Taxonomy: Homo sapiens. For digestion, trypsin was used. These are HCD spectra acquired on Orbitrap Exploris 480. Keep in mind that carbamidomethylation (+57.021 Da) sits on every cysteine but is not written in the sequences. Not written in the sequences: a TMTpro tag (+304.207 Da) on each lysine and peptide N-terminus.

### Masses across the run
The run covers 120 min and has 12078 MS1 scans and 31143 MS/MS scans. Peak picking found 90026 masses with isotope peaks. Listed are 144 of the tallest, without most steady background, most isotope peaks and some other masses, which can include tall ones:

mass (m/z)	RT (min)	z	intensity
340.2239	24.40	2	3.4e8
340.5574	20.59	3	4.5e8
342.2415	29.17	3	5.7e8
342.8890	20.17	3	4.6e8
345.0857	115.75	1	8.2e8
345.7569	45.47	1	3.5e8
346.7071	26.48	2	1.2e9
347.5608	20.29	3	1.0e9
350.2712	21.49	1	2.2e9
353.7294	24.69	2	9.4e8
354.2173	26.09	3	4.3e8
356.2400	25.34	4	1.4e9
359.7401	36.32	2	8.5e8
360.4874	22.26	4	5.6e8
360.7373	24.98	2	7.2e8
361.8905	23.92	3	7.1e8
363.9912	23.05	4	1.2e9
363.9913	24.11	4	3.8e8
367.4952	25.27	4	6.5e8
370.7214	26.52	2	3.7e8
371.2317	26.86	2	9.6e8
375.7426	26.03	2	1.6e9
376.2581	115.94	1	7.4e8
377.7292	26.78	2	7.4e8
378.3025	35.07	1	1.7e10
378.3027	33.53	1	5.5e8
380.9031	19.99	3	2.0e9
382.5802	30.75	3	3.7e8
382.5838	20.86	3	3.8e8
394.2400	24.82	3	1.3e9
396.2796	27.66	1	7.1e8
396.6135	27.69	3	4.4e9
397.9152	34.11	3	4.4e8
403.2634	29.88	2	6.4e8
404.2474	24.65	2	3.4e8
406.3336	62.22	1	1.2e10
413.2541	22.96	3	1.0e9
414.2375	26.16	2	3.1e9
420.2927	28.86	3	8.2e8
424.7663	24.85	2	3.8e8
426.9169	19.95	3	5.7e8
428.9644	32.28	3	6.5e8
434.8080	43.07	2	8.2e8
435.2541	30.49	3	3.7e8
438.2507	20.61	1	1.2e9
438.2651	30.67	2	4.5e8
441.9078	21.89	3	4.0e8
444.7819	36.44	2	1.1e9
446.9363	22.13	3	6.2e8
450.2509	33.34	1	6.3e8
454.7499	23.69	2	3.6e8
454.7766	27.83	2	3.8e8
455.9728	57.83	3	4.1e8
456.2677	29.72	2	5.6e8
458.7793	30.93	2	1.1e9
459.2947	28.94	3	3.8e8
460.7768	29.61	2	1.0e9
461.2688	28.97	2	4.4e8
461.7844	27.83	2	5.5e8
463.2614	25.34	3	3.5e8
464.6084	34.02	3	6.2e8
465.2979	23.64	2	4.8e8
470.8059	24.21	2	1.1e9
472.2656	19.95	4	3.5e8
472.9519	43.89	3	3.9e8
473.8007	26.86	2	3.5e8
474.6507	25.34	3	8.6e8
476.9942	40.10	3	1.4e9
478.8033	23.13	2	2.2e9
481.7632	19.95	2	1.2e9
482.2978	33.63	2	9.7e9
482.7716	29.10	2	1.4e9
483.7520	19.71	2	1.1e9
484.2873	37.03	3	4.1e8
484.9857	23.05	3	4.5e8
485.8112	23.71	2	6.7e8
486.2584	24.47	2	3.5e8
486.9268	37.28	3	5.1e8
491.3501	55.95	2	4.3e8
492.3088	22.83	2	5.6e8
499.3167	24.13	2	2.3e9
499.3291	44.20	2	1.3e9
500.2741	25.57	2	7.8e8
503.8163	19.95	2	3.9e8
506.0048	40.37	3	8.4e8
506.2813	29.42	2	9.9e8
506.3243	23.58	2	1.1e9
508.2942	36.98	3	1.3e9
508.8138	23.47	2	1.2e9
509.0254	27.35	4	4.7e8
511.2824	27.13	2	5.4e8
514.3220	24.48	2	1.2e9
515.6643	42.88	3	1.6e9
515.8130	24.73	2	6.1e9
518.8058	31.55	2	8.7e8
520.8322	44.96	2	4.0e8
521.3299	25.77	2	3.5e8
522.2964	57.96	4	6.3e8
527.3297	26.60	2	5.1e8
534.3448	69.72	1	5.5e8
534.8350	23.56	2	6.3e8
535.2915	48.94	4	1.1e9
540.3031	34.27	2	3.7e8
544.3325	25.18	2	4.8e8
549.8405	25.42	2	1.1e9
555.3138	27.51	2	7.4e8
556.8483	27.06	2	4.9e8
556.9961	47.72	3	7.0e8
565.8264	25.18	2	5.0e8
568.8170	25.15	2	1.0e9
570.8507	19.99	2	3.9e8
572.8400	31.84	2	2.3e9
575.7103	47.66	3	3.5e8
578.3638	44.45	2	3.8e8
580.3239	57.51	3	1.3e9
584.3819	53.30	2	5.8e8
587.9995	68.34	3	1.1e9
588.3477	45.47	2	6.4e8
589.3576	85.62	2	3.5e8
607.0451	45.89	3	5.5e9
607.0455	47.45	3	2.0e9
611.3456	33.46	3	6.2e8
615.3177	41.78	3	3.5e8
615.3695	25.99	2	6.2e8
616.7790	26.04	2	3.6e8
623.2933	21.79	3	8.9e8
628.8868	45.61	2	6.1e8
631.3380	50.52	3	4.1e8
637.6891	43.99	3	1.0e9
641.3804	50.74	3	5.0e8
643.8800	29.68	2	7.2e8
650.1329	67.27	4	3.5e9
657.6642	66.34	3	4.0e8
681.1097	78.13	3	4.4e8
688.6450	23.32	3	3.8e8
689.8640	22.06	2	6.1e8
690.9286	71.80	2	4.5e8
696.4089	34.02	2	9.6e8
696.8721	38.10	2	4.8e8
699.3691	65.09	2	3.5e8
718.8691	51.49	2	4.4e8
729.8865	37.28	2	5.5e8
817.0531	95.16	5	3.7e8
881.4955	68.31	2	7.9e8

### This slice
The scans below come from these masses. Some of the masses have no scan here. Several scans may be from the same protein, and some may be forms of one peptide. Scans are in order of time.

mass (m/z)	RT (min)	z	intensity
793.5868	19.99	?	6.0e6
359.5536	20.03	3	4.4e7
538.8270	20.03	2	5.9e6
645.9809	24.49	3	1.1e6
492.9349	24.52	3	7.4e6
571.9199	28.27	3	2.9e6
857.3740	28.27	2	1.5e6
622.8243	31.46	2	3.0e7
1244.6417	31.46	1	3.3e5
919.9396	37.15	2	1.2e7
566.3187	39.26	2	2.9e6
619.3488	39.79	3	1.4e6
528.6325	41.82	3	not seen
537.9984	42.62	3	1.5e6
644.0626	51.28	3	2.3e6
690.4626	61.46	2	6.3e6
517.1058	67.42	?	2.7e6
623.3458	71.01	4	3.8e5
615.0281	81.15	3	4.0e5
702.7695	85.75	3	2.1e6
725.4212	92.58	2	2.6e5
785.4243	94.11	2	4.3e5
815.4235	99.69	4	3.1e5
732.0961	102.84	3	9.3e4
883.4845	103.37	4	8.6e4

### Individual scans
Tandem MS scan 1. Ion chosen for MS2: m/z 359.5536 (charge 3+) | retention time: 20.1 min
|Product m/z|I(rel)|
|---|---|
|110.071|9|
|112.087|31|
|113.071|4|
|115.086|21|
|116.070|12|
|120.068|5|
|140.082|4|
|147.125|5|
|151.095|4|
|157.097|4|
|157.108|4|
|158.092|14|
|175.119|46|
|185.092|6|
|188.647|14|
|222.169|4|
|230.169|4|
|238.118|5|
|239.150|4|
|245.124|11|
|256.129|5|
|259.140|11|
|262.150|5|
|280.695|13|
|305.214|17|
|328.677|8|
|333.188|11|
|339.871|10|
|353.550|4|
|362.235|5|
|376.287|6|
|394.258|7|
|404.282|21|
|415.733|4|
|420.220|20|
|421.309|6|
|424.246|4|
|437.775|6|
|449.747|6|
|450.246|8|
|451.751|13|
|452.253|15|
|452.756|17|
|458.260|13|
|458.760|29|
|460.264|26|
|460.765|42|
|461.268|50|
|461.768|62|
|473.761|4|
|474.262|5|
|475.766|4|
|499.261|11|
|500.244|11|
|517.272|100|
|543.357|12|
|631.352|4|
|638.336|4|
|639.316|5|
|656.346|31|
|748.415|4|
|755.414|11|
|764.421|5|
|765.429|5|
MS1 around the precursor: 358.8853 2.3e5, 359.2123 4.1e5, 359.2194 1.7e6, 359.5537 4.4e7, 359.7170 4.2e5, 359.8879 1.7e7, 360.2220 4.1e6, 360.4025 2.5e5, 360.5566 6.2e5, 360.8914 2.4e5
Possible peptides:
1. VRPSASR | 0.99
Explained peaks:
175.119,y1
262.150,y2
333.188,y3
420.220,y4
517.272,y5
259.140,y5^2+
404.282,b1
280.695,b2^2+
157.108,y1-H2O
158.092,y1-NH3
245.124,y2-NH3
499.261,y5-H2O
500.244,y5-NH3
656.346,y6-NH3
328.677,y6-NH3^2+
543.357,b2-NH3
376.287,a1
353.550,precursor-H2O^3+
238.118,int. PSA-H2O
256.129,int. PSA
112.087,immonium R-NH3
305.214,whole tag

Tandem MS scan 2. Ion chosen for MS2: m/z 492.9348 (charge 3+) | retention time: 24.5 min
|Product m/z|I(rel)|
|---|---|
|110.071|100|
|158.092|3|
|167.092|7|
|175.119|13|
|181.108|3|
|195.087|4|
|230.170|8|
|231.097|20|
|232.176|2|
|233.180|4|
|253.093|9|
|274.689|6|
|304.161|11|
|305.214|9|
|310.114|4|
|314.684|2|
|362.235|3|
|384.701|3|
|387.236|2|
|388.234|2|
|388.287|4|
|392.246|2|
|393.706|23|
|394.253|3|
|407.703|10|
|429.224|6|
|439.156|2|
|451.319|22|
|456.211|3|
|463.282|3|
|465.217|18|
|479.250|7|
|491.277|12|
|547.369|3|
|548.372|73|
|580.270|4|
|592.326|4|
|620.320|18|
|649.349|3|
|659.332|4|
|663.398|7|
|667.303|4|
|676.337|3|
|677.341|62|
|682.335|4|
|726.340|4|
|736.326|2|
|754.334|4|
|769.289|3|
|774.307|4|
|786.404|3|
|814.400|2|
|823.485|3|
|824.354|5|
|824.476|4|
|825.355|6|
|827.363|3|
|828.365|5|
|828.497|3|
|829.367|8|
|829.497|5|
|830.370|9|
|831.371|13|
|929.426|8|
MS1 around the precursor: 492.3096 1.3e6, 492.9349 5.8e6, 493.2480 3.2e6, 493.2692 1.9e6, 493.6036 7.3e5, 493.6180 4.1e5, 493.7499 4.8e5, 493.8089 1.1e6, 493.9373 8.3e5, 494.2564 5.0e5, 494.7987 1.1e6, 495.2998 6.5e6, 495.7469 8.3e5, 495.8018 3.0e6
Possible peptides:
1. GEEGHDPK | 0.99
Explained peaks:
451.319,y1
548.372,y2
274.689,y2^2+
663.398,y3
362.235,b1
491.277,b2
620.320,b3
677.341,b4
814.400,b5
407.703,b5^2+
929.426,b6
465.217,b6^2+
659.332,b4-H2O
456.211,b6-H2O^2+
463.282,a2
592.326,a3
649.349,a4
786.404,a5
167.092,int. GH-CO
195.087,int. GH
253.093,int. HD
310.114,int. GHD
439.156,int. EGHD
110.071,immonium H
305.214,whole tag

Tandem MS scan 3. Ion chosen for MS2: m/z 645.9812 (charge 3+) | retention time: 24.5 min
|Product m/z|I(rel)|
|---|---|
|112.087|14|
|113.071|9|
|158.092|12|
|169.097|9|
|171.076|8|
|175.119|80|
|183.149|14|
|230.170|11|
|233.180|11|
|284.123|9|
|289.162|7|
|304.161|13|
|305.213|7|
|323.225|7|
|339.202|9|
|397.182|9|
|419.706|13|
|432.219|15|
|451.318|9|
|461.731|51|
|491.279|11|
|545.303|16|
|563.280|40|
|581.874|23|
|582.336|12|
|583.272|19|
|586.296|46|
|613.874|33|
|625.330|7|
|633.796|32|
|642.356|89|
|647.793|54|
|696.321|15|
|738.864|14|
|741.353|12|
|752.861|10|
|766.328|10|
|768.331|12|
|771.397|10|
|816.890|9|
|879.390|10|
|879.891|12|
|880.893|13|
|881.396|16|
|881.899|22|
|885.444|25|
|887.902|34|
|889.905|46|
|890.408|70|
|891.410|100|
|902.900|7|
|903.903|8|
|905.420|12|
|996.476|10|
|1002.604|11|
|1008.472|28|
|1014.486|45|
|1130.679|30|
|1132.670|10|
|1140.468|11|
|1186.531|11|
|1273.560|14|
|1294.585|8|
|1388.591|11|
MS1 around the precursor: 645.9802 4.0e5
Possible peptides:
1. SRDSGDENEPIQER | 0.99
Explained peaks:
175.119,y1
304.161,y2
432.219,y3
545.303,y4
642.356,y5
771.397,y6
885.444,y7
1014.486,y8
1186.531,y10
1273.560,y11
1388.591,y12
461.731,b6^2+
583.272,b8^2+
1294.585,b9
647.793,b9^2+
696.321,b10^2+
752.861,b11^2+
816.890,b12^2+
158.092,y1-NH3
625.330,y5-NH3
996.476,y8-H2O
905.420,b6-NH3
339.202,int. PIQ
112.087,immonium R-NH3
305.213,whole tag

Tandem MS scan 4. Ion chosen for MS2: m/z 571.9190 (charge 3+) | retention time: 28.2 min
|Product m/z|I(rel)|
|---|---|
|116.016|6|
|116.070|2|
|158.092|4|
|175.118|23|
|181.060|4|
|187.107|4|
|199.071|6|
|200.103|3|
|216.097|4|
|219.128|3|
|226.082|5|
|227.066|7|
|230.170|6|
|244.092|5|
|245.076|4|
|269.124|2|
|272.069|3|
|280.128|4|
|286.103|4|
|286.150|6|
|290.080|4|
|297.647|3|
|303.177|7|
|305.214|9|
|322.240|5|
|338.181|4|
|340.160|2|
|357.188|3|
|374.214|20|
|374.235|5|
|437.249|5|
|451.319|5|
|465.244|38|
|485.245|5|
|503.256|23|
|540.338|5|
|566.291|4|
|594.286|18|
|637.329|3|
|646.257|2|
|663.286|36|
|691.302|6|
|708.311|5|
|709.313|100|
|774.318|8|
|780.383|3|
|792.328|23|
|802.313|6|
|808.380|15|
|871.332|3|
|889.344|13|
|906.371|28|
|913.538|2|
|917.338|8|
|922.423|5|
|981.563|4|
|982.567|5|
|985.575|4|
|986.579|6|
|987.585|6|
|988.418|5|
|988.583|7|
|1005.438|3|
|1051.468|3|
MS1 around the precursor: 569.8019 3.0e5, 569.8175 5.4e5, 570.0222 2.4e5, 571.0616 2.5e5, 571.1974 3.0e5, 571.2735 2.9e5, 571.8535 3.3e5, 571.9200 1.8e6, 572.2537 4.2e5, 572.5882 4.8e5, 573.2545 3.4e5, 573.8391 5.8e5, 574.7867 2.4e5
Possible peptides:
1. CEDVNECEAQR | 0.99
Explained peaks:
175.118,y1
303.177,y2
374.214,y3
503.256,y4
663.286,y5
792.328,y6
906.371,y7
1005.438,y8
465.244,b1
594.286,b2
709.313,b3
808.380,b4
922.423,b5
1051.468,b6
158.092,y1-NH3
286.150,y2-NH3
357.188,y3-NH3
485.245,y4-H2O
646.257,y5-NH3
774.318,y6-H2O
889.344,y7-NH3
988.418,y8-NH3
691.302,b3-H2O
437.249,a1
566.291,a2
780.383,a4
200.103,int. AQ
216.097,int. NE-CO
226.082,int. NE-H2O
227.066,int. ED-H2O
244.092,int. NE
245.076,int. ED
272.069,int. EC-H2O
290.080,int. EC
305.214,whole tag

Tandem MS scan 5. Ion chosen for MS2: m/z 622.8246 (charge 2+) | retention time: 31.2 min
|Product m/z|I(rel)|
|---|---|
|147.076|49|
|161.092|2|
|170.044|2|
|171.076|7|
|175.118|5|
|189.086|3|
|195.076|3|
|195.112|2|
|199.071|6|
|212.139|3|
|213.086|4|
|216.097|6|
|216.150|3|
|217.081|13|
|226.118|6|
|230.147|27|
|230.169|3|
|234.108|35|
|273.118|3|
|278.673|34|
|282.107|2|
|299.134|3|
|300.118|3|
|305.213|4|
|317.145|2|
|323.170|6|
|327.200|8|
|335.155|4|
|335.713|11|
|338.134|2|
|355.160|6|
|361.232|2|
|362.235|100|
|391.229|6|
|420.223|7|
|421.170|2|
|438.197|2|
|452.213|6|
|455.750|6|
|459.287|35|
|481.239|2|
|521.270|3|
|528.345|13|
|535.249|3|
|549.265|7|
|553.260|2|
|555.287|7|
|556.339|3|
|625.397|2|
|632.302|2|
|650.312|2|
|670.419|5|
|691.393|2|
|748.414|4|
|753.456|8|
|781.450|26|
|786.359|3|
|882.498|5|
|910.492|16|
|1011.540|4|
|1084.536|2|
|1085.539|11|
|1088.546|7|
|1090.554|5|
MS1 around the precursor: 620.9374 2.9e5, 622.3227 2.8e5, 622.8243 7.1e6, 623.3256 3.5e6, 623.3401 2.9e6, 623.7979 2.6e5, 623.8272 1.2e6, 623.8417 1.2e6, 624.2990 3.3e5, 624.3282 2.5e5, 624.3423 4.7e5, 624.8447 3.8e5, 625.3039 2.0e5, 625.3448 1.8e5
Possible peptides:
1. GPPPQETSQ | 0.99
Explained peaks:
147.076,y1
234.108,y2
335.155,y3
786.359,y7
362.235,b1
459.287,b2
556.339,b3
781.450,b5
910.492,b6
1011.540,b7
216.097,y2-H2O
217.081,y2-NH3
317.145,y3-H2O
528.345,a3
753.456,a5
882.498,a6
161.092,int. TS-CO
171.076,int. TS-H2O
189.086,int. TS
195.112,int. PP
226.118,int. PQ
323.170,int. PPQ
355.160,int. PQE
420.223,int. PPPQ
452.213,int. PPQE
549.265,int. PPPQE
553.260,int. PPQET
650.312,int. PPPQET
305.213,whole tag

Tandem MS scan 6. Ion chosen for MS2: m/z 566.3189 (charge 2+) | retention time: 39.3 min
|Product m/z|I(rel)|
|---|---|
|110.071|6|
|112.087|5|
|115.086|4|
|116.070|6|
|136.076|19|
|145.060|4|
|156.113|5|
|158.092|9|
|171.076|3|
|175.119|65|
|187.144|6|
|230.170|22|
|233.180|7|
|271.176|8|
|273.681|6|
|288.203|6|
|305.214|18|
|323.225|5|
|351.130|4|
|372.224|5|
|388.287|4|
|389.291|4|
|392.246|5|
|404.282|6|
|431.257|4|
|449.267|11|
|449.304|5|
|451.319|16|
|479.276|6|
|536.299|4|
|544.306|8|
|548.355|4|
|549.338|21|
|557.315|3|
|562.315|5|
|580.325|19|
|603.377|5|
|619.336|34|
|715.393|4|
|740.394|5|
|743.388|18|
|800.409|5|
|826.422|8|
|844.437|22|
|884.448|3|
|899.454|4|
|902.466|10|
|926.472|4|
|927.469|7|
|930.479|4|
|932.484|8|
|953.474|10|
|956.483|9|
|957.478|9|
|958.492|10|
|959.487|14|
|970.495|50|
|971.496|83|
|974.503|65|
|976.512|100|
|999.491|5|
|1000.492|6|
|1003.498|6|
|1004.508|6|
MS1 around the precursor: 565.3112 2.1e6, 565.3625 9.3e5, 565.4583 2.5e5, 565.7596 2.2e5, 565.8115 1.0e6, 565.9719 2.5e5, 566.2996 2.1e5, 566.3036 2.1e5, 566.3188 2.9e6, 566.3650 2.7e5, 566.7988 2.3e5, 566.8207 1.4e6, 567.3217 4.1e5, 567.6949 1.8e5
Possible peptides:
1. SSTYTLR | 0.95
Explained peaks:
175.119,y1
288.203,y2
740.394,y6
392.246,b1
479.276,b2
580.325,b3
743.388,b4
844.437,b5
158.092,y1-NH3
271.176,y2-NH3
372.224,y3-NH3
562.315,b3-H2O
826.422,b5-H2O
715.393,a4
557.315,precursor-H2O^2+
112.087,immonium R-NH3
136.076,immonium Y
305.214,whole tag

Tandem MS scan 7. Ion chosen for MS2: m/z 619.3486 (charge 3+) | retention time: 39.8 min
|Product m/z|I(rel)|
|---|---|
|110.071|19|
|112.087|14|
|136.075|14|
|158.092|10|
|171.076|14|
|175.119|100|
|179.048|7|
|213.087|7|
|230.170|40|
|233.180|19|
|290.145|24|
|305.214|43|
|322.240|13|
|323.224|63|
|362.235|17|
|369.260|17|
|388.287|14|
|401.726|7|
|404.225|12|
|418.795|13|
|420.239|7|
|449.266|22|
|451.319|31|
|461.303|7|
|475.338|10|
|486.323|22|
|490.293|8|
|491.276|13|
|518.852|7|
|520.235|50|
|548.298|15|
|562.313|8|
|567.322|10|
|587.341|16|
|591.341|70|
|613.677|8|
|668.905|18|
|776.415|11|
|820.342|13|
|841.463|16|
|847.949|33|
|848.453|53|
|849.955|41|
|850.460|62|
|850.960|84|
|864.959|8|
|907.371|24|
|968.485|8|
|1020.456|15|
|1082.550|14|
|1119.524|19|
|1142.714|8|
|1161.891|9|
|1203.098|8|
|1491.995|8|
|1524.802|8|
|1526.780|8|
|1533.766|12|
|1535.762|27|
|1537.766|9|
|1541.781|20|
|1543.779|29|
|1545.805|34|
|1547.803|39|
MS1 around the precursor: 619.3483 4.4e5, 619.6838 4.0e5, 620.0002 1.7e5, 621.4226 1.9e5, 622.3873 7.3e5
Possible peptides:
1. KVLSGQDTEDR | 0.99
Explained peaks:
175.119,y1
290.145,y2
520.235,y4
820.342,y7
907.371,y8
1020.456,y9
1119.524,y10
369.260,b1^2+
418.795,b2^2+
475.338,b3^2+
518.852,b4^2+
668.905,b7^2+
841.463,b10^2+
158.092,y1-NH3
613.677,precursor-NH3^3+
112.087,immonium R-NH3
305.214,whole tag

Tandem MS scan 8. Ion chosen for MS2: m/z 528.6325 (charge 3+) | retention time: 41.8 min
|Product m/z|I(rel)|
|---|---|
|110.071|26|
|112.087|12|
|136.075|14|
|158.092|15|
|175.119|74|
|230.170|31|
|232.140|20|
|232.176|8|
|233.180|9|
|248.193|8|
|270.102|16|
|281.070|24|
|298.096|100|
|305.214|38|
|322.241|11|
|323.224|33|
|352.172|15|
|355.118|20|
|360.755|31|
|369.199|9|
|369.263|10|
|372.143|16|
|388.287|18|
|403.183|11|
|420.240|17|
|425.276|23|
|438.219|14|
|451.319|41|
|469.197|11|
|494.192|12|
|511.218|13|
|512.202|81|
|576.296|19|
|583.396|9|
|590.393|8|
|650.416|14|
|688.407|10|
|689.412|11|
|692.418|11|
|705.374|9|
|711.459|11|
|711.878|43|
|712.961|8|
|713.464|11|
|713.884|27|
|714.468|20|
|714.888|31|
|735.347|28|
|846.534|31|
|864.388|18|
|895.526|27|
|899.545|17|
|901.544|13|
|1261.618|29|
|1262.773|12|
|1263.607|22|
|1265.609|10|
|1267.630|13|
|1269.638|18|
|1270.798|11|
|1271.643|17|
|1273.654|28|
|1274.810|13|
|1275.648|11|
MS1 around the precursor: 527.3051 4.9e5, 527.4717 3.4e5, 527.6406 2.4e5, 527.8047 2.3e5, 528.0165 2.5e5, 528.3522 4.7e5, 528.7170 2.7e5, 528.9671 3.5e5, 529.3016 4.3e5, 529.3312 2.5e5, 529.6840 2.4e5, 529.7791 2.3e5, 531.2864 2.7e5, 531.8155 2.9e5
Possible peptides:
1. DEADELRK | 0.90
Explained peaks:
451.319,y1
360.755,y3^2+
425.276,y4^2+
420.240,b1
735.347,b4
864.388,b5
590.393,y2-NH3
112.087,immonium R-NH3
305.214,whole tag

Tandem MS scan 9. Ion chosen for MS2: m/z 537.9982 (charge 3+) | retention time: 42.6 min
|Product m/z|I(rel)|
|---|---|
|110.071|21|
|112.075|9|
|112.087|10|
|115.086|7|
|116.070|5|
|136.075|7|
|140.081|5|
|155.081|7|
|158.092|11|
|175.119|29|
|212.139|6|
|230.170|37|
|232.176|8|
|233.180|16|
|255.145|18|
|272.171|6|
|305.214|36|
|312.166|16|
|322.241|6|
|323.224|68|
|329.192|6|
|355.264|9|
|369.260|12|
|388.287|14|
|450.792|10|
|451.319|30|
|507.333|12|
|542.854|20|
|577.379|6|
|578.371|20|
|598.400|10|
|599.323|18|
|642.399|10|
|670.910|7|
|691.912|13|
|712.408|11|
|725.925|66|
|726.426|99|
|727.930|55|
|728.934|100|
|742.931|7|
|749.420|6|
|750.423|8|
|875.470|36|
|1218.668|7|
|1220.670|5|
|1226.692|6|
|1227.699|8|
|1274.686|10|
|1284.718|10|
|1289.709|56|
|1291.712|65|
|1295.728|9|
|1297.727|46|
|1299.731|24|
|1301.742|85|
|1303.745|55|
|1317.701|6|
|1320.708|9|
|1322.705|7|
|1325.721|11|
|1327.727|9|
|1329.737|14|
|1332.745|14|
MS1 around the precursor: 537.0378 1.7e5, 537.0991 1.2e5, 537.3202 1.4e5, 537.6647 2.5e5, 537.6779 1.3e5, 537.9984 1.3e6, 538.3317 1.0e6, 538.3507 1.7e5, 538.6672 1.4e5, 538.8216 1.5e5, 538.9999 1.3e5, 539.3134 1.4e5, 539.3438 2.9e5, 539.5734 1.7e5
Possible peptides:
1. KYIAAQGPR | 0.99
Explained peaks:
175.119,y1
272.171,y2
329.192,y3
599.323,y6
712.408,y7
875.470,y8
369.260,b1^2+
450.792,b2^2+
507.333,b3^2+
542.854,b4^2+
578.371,b5^2+
642.399,b6^2+
670.910,b7^2+
158.092,y1-NH3
255.145,y2-NH3
312.166,y3-NH3
112.087,immonium R-NH3
136.075,immonium Y
305.214,whole tag

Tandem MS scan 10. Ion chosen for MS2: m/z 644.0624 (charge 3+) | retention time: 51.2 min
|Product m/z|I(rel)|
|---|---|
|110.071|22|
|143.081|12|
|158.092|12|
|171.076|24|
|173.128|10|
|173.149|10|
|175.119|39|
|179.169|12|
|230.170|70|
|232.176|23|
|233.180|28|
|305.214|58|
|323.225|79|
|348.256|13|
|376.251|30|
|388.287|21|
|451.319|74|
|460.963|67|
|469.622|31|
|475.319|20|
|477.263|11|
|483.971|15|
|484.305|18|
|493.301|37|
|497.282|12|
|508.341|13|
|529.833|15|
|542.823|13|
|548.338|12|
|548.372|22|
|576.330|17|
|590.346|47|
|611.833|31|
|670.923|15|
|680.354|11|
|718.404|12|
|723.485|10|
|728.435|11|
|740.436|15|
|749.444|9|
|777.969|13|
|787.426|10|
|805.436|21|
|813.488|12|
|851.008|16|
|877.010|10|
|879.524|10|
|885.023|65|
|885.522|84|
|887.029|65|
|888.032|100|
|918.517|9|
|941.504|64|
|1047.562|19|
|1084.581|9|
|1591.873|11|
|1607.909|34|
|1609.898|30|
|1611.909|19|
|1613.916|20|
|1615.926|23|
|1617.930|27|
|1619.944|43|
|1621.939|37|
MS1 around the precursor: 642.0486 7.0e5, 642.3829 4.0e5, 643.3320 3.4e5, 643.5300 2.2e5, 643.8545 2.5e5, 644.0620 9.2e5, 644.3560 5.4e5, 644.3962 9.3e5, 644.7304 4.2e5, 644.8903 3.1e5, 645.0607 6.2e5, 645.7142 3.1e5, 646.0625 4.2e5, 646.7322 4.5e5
Possible peptides:
1. AVDQSIEKK | 0.99
Explained peaks:
451.319,y1
670.923,y6^2+
728.435,y7^2+
777.969,y8^2+
376.251,b1
475.319,b2
590.346,b3
718.404,b4
805.436,b5
918.517,b6
1047.562,b7
740.436,b8^2+
787.426,b5-H2O
348.256,a1
305.214,whole tag

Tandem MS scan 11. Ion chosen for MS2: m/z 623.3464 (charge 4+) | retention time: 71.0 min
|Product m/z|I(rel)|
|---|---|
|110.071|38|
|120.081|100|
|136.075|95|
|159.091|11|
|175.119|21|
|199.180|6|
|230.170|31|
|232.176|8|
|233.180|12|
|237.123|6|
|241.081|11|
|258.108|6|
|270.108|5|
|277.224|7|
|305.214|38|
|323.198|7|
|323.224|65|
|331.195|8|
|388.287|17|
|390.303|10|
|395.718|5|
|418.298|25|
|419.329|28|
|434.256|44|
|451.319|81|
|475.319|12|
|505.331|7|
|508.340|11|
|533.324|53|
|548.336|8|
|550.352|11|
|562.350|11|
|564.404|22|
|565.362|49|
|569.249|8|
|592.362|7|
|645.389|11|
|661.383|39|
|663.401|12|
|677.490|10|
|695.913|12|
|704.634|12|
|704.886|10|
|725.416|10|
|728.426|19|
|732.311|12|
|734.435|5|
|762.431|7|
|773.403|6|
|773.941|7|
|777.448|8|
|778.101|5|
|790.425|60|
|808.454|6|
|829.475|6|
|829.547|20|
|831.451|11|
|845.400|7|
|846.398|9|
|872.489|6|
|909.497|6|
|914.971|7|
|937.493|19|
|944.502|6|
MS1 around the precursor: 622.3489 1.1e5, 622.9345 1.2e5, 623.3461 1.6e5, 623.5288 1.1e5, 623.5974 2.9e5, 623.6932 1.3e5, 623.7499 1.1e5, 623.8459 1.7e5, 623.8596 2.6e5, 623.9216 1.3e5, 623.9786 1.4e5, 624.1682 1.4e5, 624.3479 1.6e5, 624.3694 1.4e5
Possible peptides: unassigned

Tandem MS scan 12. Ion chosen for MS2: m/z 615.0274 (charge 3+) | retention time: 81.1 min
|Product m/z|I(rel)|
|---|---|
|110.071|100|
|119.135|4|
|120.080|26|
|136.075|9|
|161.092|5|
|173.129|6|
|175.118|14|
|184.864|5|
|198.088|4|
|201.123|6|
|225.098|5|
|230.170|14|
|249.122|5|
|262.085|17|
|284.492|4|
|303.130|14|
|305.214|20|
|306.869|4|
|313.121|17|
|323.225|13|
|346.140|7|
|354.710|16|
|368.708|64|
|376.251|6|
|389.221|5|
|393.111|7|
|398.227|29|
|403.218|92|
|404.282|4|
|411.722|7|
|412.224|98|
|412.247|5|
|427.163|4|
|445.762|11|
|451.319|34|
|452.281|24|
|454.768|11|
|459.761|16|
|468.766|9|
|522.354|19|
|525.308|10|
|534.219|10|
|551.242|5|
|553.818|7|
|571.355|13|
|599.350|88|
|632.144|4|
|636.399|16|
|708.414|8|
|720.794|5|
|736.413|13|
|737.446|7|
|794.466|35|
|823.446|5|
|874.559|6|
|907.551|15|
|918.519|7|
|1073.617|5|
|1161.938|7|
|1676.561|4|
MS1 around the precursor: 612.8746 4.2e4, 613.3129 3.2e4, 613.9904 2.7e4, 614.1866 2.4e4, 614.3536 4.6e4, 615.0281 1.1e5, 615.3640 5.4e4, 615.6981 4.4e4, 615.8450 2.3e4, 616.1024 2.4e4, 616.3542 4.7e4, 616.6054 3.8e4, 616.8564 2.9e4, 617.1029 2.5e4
Possible peptides:
1. FFHSLLGTNAK | 0.99
Explained peaks:
451.319,y1
522.354,y2
636.399,y3
737.446,y4
794.466,y5
907.551,y6
452.281,b1
599.350,b2
736.413,b3
368.708,b3^2+
823.446,b4
412.224,b4^2+
468.766,b5^2+
525.308,b6^2+
553.818,b7^2+
389.221,y5-NH3^2+
445.762,y6-NH3^2+
403.218,b4-H2O^2+
918.519,b5-H2O
459.761,b5-H2O^2+
571.355,a2
708.414,a3
173.129,int. SL-CO
201.123,int. SL
225.098,int. HS
110.071,immonium H
120.080,immonium F
305.214,whole tag

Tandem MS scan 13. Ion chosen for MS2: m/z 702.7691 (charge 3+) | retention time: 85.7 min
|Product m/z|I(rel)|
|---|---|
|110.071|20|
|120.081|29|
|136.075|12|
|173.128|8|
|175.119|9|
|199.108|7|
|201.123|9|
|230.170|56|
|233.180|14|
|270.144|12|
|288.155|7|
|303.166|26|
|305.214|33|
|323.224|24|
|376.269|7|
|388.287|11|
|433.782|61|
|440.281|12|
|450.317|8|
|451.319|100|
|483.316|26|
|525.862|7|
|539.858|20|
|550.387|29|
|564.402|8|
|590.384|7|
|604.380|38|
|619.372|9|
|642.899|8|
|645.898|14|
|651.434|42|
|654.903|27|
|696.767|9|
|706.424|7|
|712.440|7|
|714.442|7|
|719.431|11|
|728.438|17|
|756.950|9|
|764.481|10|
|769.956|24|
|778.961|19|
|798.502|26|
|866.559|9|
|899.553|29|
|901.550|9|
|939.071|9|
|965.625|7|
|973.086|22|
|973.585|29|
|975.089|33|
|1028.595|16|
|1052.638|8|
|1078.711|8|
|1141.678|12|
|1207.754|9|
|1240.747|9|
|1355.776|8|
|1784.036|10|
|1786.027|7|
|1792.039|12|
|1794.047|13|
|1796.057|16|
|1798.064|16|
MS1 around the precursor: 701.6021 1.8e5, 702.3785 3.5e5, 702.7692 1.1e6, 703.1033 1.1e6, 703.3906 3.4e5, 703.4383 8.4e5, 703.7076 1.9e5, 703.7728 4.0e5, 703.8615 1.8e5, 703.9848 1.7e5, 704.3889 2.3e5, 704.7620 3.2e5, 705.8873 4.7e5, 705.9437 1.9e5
Possible peptides: unassigned

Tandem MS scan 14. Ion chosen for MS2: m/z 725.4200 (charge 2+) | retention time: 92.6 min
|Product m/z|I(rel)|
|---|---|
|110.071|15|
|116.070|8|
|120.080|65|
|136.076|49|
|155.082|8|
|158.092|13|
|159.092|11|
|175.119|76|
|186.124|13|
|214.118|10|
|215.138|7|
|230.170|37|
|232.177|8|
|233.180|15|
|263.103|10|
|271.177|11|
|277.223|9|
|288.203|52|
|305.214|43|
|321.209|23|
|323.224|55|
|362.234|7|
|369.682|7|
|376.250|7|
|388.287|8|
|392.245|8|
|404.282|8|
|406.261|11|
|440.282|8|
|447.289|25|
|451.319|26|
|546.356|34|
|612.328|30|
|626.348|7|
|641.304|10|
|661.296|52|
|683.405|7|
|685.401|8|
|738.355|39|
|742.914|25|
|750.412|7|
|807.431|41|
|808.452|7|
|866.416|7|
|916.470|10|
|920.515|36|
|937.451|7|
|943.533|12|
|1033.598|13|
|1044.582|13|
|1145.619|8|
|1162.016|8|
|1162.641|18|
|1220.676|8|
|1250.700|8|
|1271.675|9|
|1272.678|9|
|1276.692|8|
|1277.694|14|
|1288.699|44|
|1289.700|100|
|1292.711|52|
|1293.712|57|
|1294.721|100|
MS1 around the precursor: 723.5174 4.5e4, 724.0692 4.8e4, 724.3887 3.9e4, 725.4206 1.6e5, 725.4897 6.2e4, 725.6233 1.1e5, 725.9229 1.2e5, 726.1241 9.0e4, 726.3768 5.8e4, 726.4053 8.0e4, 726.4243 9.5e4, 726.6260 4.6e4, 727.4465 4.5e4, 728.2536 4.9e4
Possible peptides:
1. TTGWGILEIR | 0.99
Explained peaks:
175.119,y1
288.203,y2
943.533,y8
1044.582,y9
406.261,b1
750.412,b4
807.431,b5
920.515,b6
1033.598,b7
1162.641,b8
158.092,y1-NH3
271.177,y2-NH3
683.405,y6-NH3
159.092,immonium W
305.214,whole tag

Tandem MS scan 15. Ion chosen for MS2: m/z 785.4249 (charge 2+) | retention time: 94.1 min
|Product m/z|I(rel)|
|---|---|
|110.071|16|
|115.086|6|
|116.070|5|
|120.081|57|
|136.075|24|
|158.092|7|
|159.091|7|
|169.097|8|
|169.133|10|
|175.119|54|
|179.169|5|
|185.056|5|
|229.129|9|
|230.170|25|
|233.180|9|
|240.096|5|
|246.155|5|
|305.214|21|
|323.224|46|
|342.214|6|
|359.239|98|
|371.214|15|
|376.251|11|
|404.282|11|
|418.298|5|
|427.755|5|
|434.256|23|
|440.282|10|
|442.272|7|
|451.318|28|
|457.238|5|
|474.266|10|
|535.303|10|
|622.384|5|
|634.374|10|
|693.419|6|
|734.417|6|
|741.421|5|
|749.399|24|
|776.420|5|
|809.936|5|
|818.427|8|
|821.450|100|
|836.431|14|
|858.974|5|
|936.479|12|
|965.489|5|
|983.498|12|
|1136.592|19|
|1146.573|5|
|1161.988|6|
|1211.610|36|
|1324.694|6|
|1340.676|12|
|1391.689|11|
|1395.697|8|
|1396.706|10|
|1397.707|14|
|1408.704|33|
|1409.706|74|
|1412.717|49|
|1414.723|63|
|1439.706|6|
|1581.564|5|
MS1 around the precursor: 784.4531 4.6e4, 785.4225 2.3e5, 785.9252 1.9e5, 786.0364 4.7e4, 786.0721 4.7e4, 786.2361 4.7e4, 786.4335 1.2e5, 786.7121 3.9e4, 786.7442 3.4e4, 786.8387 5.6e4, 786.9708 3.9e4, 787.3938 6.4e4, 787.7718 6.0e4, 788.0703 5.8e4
Possible peptides:
1. ETVDSFLDLAR | 0.99
Explained peaks:
175.119,y1
246.155,y2
359.239,y3
474.266,y4
734.417,y6
821.450,y7
936.479,y8
1136.592,y10
434.256,b1
535.303,b2
634.374,b3
749.399,b4
836.431,b5
983.498,b6
1211.610,b8
1324.694,b9
158.092,y1-NH3
229.129,y2-NH3
342.214,y3-NH3
457.238,y4-NH3
818.427,b5-H2O
965.489,b6-H2O
776.420,precursor-H2O^2+
120.081,immonium F
305.214,whole tag

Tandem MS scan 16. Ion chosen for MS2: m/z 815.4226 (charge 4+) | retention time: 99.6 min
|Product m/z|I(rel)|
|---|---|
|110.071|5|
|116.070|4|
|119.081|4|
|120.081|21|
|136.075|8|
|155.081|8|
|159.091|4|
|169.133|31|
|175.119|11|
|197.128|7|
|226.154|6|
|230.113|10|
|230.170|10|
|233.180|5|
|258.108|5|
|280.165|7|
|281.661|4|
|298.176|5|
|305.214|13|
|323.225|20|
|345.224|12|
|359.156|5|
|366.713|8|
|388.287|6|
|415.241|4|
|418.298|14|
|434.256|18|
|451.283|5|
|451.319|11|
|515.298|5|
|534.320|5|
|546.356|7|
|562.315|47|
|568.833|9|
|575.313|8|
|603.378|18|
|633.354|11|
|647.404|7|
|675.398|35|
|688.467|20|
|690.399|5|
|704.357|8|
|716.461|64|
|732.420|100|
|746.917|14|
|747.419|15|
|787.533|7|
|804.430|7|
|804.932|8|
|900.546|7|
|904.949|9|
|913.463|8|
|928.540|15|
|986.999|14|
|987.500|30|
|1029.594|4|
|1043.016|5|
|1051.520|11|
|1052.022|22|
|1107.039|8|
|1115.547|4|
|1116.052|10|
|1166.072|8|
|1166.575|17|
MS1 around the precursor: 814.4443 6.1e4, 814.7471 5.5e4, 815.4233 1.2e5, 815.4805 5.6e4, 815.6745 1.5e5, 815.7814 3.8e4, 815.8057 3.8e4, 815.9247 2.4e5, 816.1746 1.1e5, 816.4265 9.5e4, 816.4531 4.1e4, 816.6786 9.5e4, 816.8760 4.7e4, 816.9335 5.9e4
Possible peptides: no confident match

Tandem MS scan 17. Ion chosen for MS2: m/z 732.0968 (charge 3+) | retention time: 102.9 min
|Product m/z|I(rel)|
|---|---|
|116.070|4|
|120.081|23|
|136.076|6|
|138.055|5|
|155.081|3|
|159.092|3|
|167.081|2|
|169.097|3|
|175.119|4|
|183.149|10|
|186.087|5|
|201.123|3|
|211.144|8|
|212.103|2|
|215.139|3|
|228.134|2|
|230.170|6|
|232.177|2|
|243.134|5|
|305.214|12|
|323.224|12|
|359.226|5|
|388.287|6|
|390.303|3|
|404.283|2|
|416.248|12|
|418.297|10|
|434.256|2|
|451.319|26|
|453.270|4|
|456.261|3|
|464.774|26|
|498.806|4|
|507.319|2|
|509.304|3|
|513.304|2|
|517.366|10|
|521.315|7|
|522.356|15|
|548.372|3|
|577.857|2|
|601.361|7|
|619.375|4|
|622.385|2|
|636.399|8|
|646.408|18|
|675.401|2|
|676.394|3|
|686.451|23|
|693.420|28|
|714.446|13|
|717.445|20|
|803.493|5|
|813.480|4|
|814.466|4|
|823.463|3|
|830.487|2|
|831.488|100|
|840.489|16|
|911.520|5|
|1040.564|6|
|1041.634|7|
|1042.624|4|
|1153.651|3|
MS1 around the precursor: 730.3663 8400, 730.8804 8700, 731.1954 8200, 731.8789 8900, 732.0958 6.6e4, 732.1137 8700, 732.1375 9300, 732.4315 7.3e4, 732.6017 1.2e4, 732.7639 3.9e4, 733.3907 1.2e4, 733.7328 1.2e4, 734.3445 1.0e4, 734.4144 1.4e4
Possible peptides:
1. IVEANPLLEAFGNAK | 0.99
Explained peaks:
451.319,y1
522.356,y2
636.399,y3
693.420,y4
840.489,y5
911.520,y6
1040.564,y7
1153.651,y8
418.297,b1
517.366,b2
646.408,b3
717.445,b4
831.488,b5
1041.634,b7
619.375,y3-NH3
676.394,y4-NH3
823.463,y5-NH3
813.480,b5-H2O
814.466,b5-NH3
390.303,a1
803.493,a5
183.149,int. PL-CO
186.087,int. AN
211.144,int. PL
212.103,int. NP
215.139,int. LE-CO
243.134,int. LE
453.270,int. PLLE
120.081,immonium F
305.214,whole tag

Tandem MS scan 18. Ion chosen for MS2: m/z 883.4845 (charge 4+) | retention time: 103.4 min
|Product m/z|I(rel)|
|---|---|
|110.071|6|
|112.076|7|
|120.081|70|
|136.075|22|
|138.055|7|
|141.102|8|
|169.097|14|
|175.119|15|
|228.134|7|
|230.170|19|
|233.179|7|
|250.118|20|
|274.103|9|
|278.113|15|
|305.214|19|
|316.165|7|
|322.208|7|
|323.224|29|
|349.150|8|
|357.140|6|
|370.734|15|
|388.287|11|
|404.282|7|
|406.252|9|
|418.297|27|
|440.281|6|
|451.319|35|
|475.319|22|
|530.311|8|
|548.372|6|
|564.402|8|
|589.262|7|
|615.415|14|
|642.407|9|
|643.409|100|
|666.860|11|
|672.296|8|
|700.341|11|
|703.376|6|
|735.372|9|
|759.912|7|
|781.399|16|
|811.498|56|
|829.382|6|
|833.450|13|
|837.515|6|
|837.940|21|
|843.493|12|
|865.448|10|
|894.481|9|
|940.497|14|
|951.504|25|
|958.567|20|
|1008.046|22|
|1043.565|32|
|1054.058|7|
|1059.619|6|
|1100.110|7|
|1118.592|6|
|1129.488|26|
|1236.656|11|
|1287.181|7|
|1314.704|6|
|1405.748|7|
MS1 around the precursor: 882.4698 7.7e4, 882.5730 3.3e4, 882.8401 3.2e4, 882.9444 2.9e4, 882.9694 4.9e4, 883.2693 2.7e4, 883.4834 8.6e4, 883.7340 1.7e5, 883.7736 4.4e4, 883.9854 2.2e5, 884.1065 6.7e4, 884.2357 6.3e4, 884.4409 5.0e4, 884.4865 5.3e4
Possible peptides:
1. IGPAPAFTGDTIALNIIKGNEEGYFGTR | 0.99
Explained peaks:
175.119,y1
700.341,y6
829.382,y7
1129.488,y10
781.399,y11^2+
837.940,y12^2+
894.481,y13^2+
951.504,y14^2+
1008.046,y15^2+
1043.565,y16^2+
1100.110,y17^2+
1236.656,y20^2+
1287.181,y21^2+
418.297,b1
475.319,b2
643.409,b4
811.498,b6
958.567,b7
1059.619,b8
1314.704,b11-H2O
615.415,a4
141.102,int. PA-CO
169.097,int. PA
228.134,int. LN
274.103,int. TGD
316.165,int. PAF
589.262,int. PAFTGD
120.081,immonium F
136.075,immonium Y
305.214,whole tag

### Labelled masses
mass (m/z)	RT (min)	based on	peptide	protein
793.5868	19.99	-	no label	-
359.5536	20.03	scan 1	VRPSASR	PALLD
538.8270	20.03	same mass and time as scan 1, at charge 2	VRPSASR	PALLD
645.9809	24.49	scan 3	SRDSGDENEPIQER	PALLD
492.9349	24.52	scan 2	GEEGHDPK	HNRNPA3
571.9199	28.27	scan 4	CEDVNECEAQR	FBLN2
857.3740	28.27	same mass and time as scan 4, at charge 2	CEDVNECEAQR	FBLN2
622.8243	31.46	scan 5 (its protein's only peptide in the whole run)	GPPPQETSQ	MYH11 (rests on one peptide)
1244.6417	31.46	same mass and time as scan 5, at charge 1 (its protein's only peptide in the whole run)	GPPPQETSQ	MYH11 (rests on one peptide)
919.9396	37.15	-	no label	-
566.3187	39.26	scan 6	SSTYTLR	PTPRC (or a close relative)
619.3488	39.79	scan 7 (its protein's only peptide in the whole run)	KVLSGQDTEDR	SFT2D2 (rests on one peptide)
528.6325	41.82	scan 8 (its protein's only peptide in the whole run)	DEADELRK	APOL2 (rests on one peptide)
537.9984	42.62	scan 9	KYIAAQGPR	PTPRC
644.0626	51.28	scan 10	AVDQSIEKK	SCARB2
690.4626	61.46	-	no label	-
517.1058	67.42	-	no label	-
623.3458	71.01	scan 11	no label	-
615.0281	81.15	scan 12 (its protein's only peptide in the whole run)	FFHSLLGTNAK	HNMT (rests on one peptide)
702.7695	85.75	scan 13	no label	-
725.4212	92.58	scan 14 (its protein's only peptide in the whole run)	TTGWGILEIR	PLBD1 (rests on one peptide)
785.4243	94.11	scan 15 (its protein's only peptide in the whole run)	ETVDSFLDLAR	SLC1A4 (rests on one peptide)
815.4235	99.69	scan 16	no label	-
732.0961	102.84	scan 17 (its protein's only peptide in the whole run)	IVEANPLLEAFGNAK	MYO6 (rests on one peptide)
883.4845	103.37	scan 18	IGPAPAFTGDTIALNIIKGNEEGYFGTR	FBLN2

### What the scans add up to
- Scans 1 and 3: 2 peptides of Palladin (PALLD, Q8WX93). These scans cover residues 1118-1131 and 1341-1347 of its 1383 residues.
- Scans 4 and 18: 2 peptides of Fibulin-2 (FBLN2, P98095). These scans cover residues 941-951 and 1106-1133 of its 1184 residues.
- Scans 6 and 9: 2 peptides of Receptor-type tyrosine-protein phosphatase C (PTPRC, P08575). These scans cover residues 721-729 and 1096-1102 of its 1306 residues. 1 of the peptides could also come from a close relative.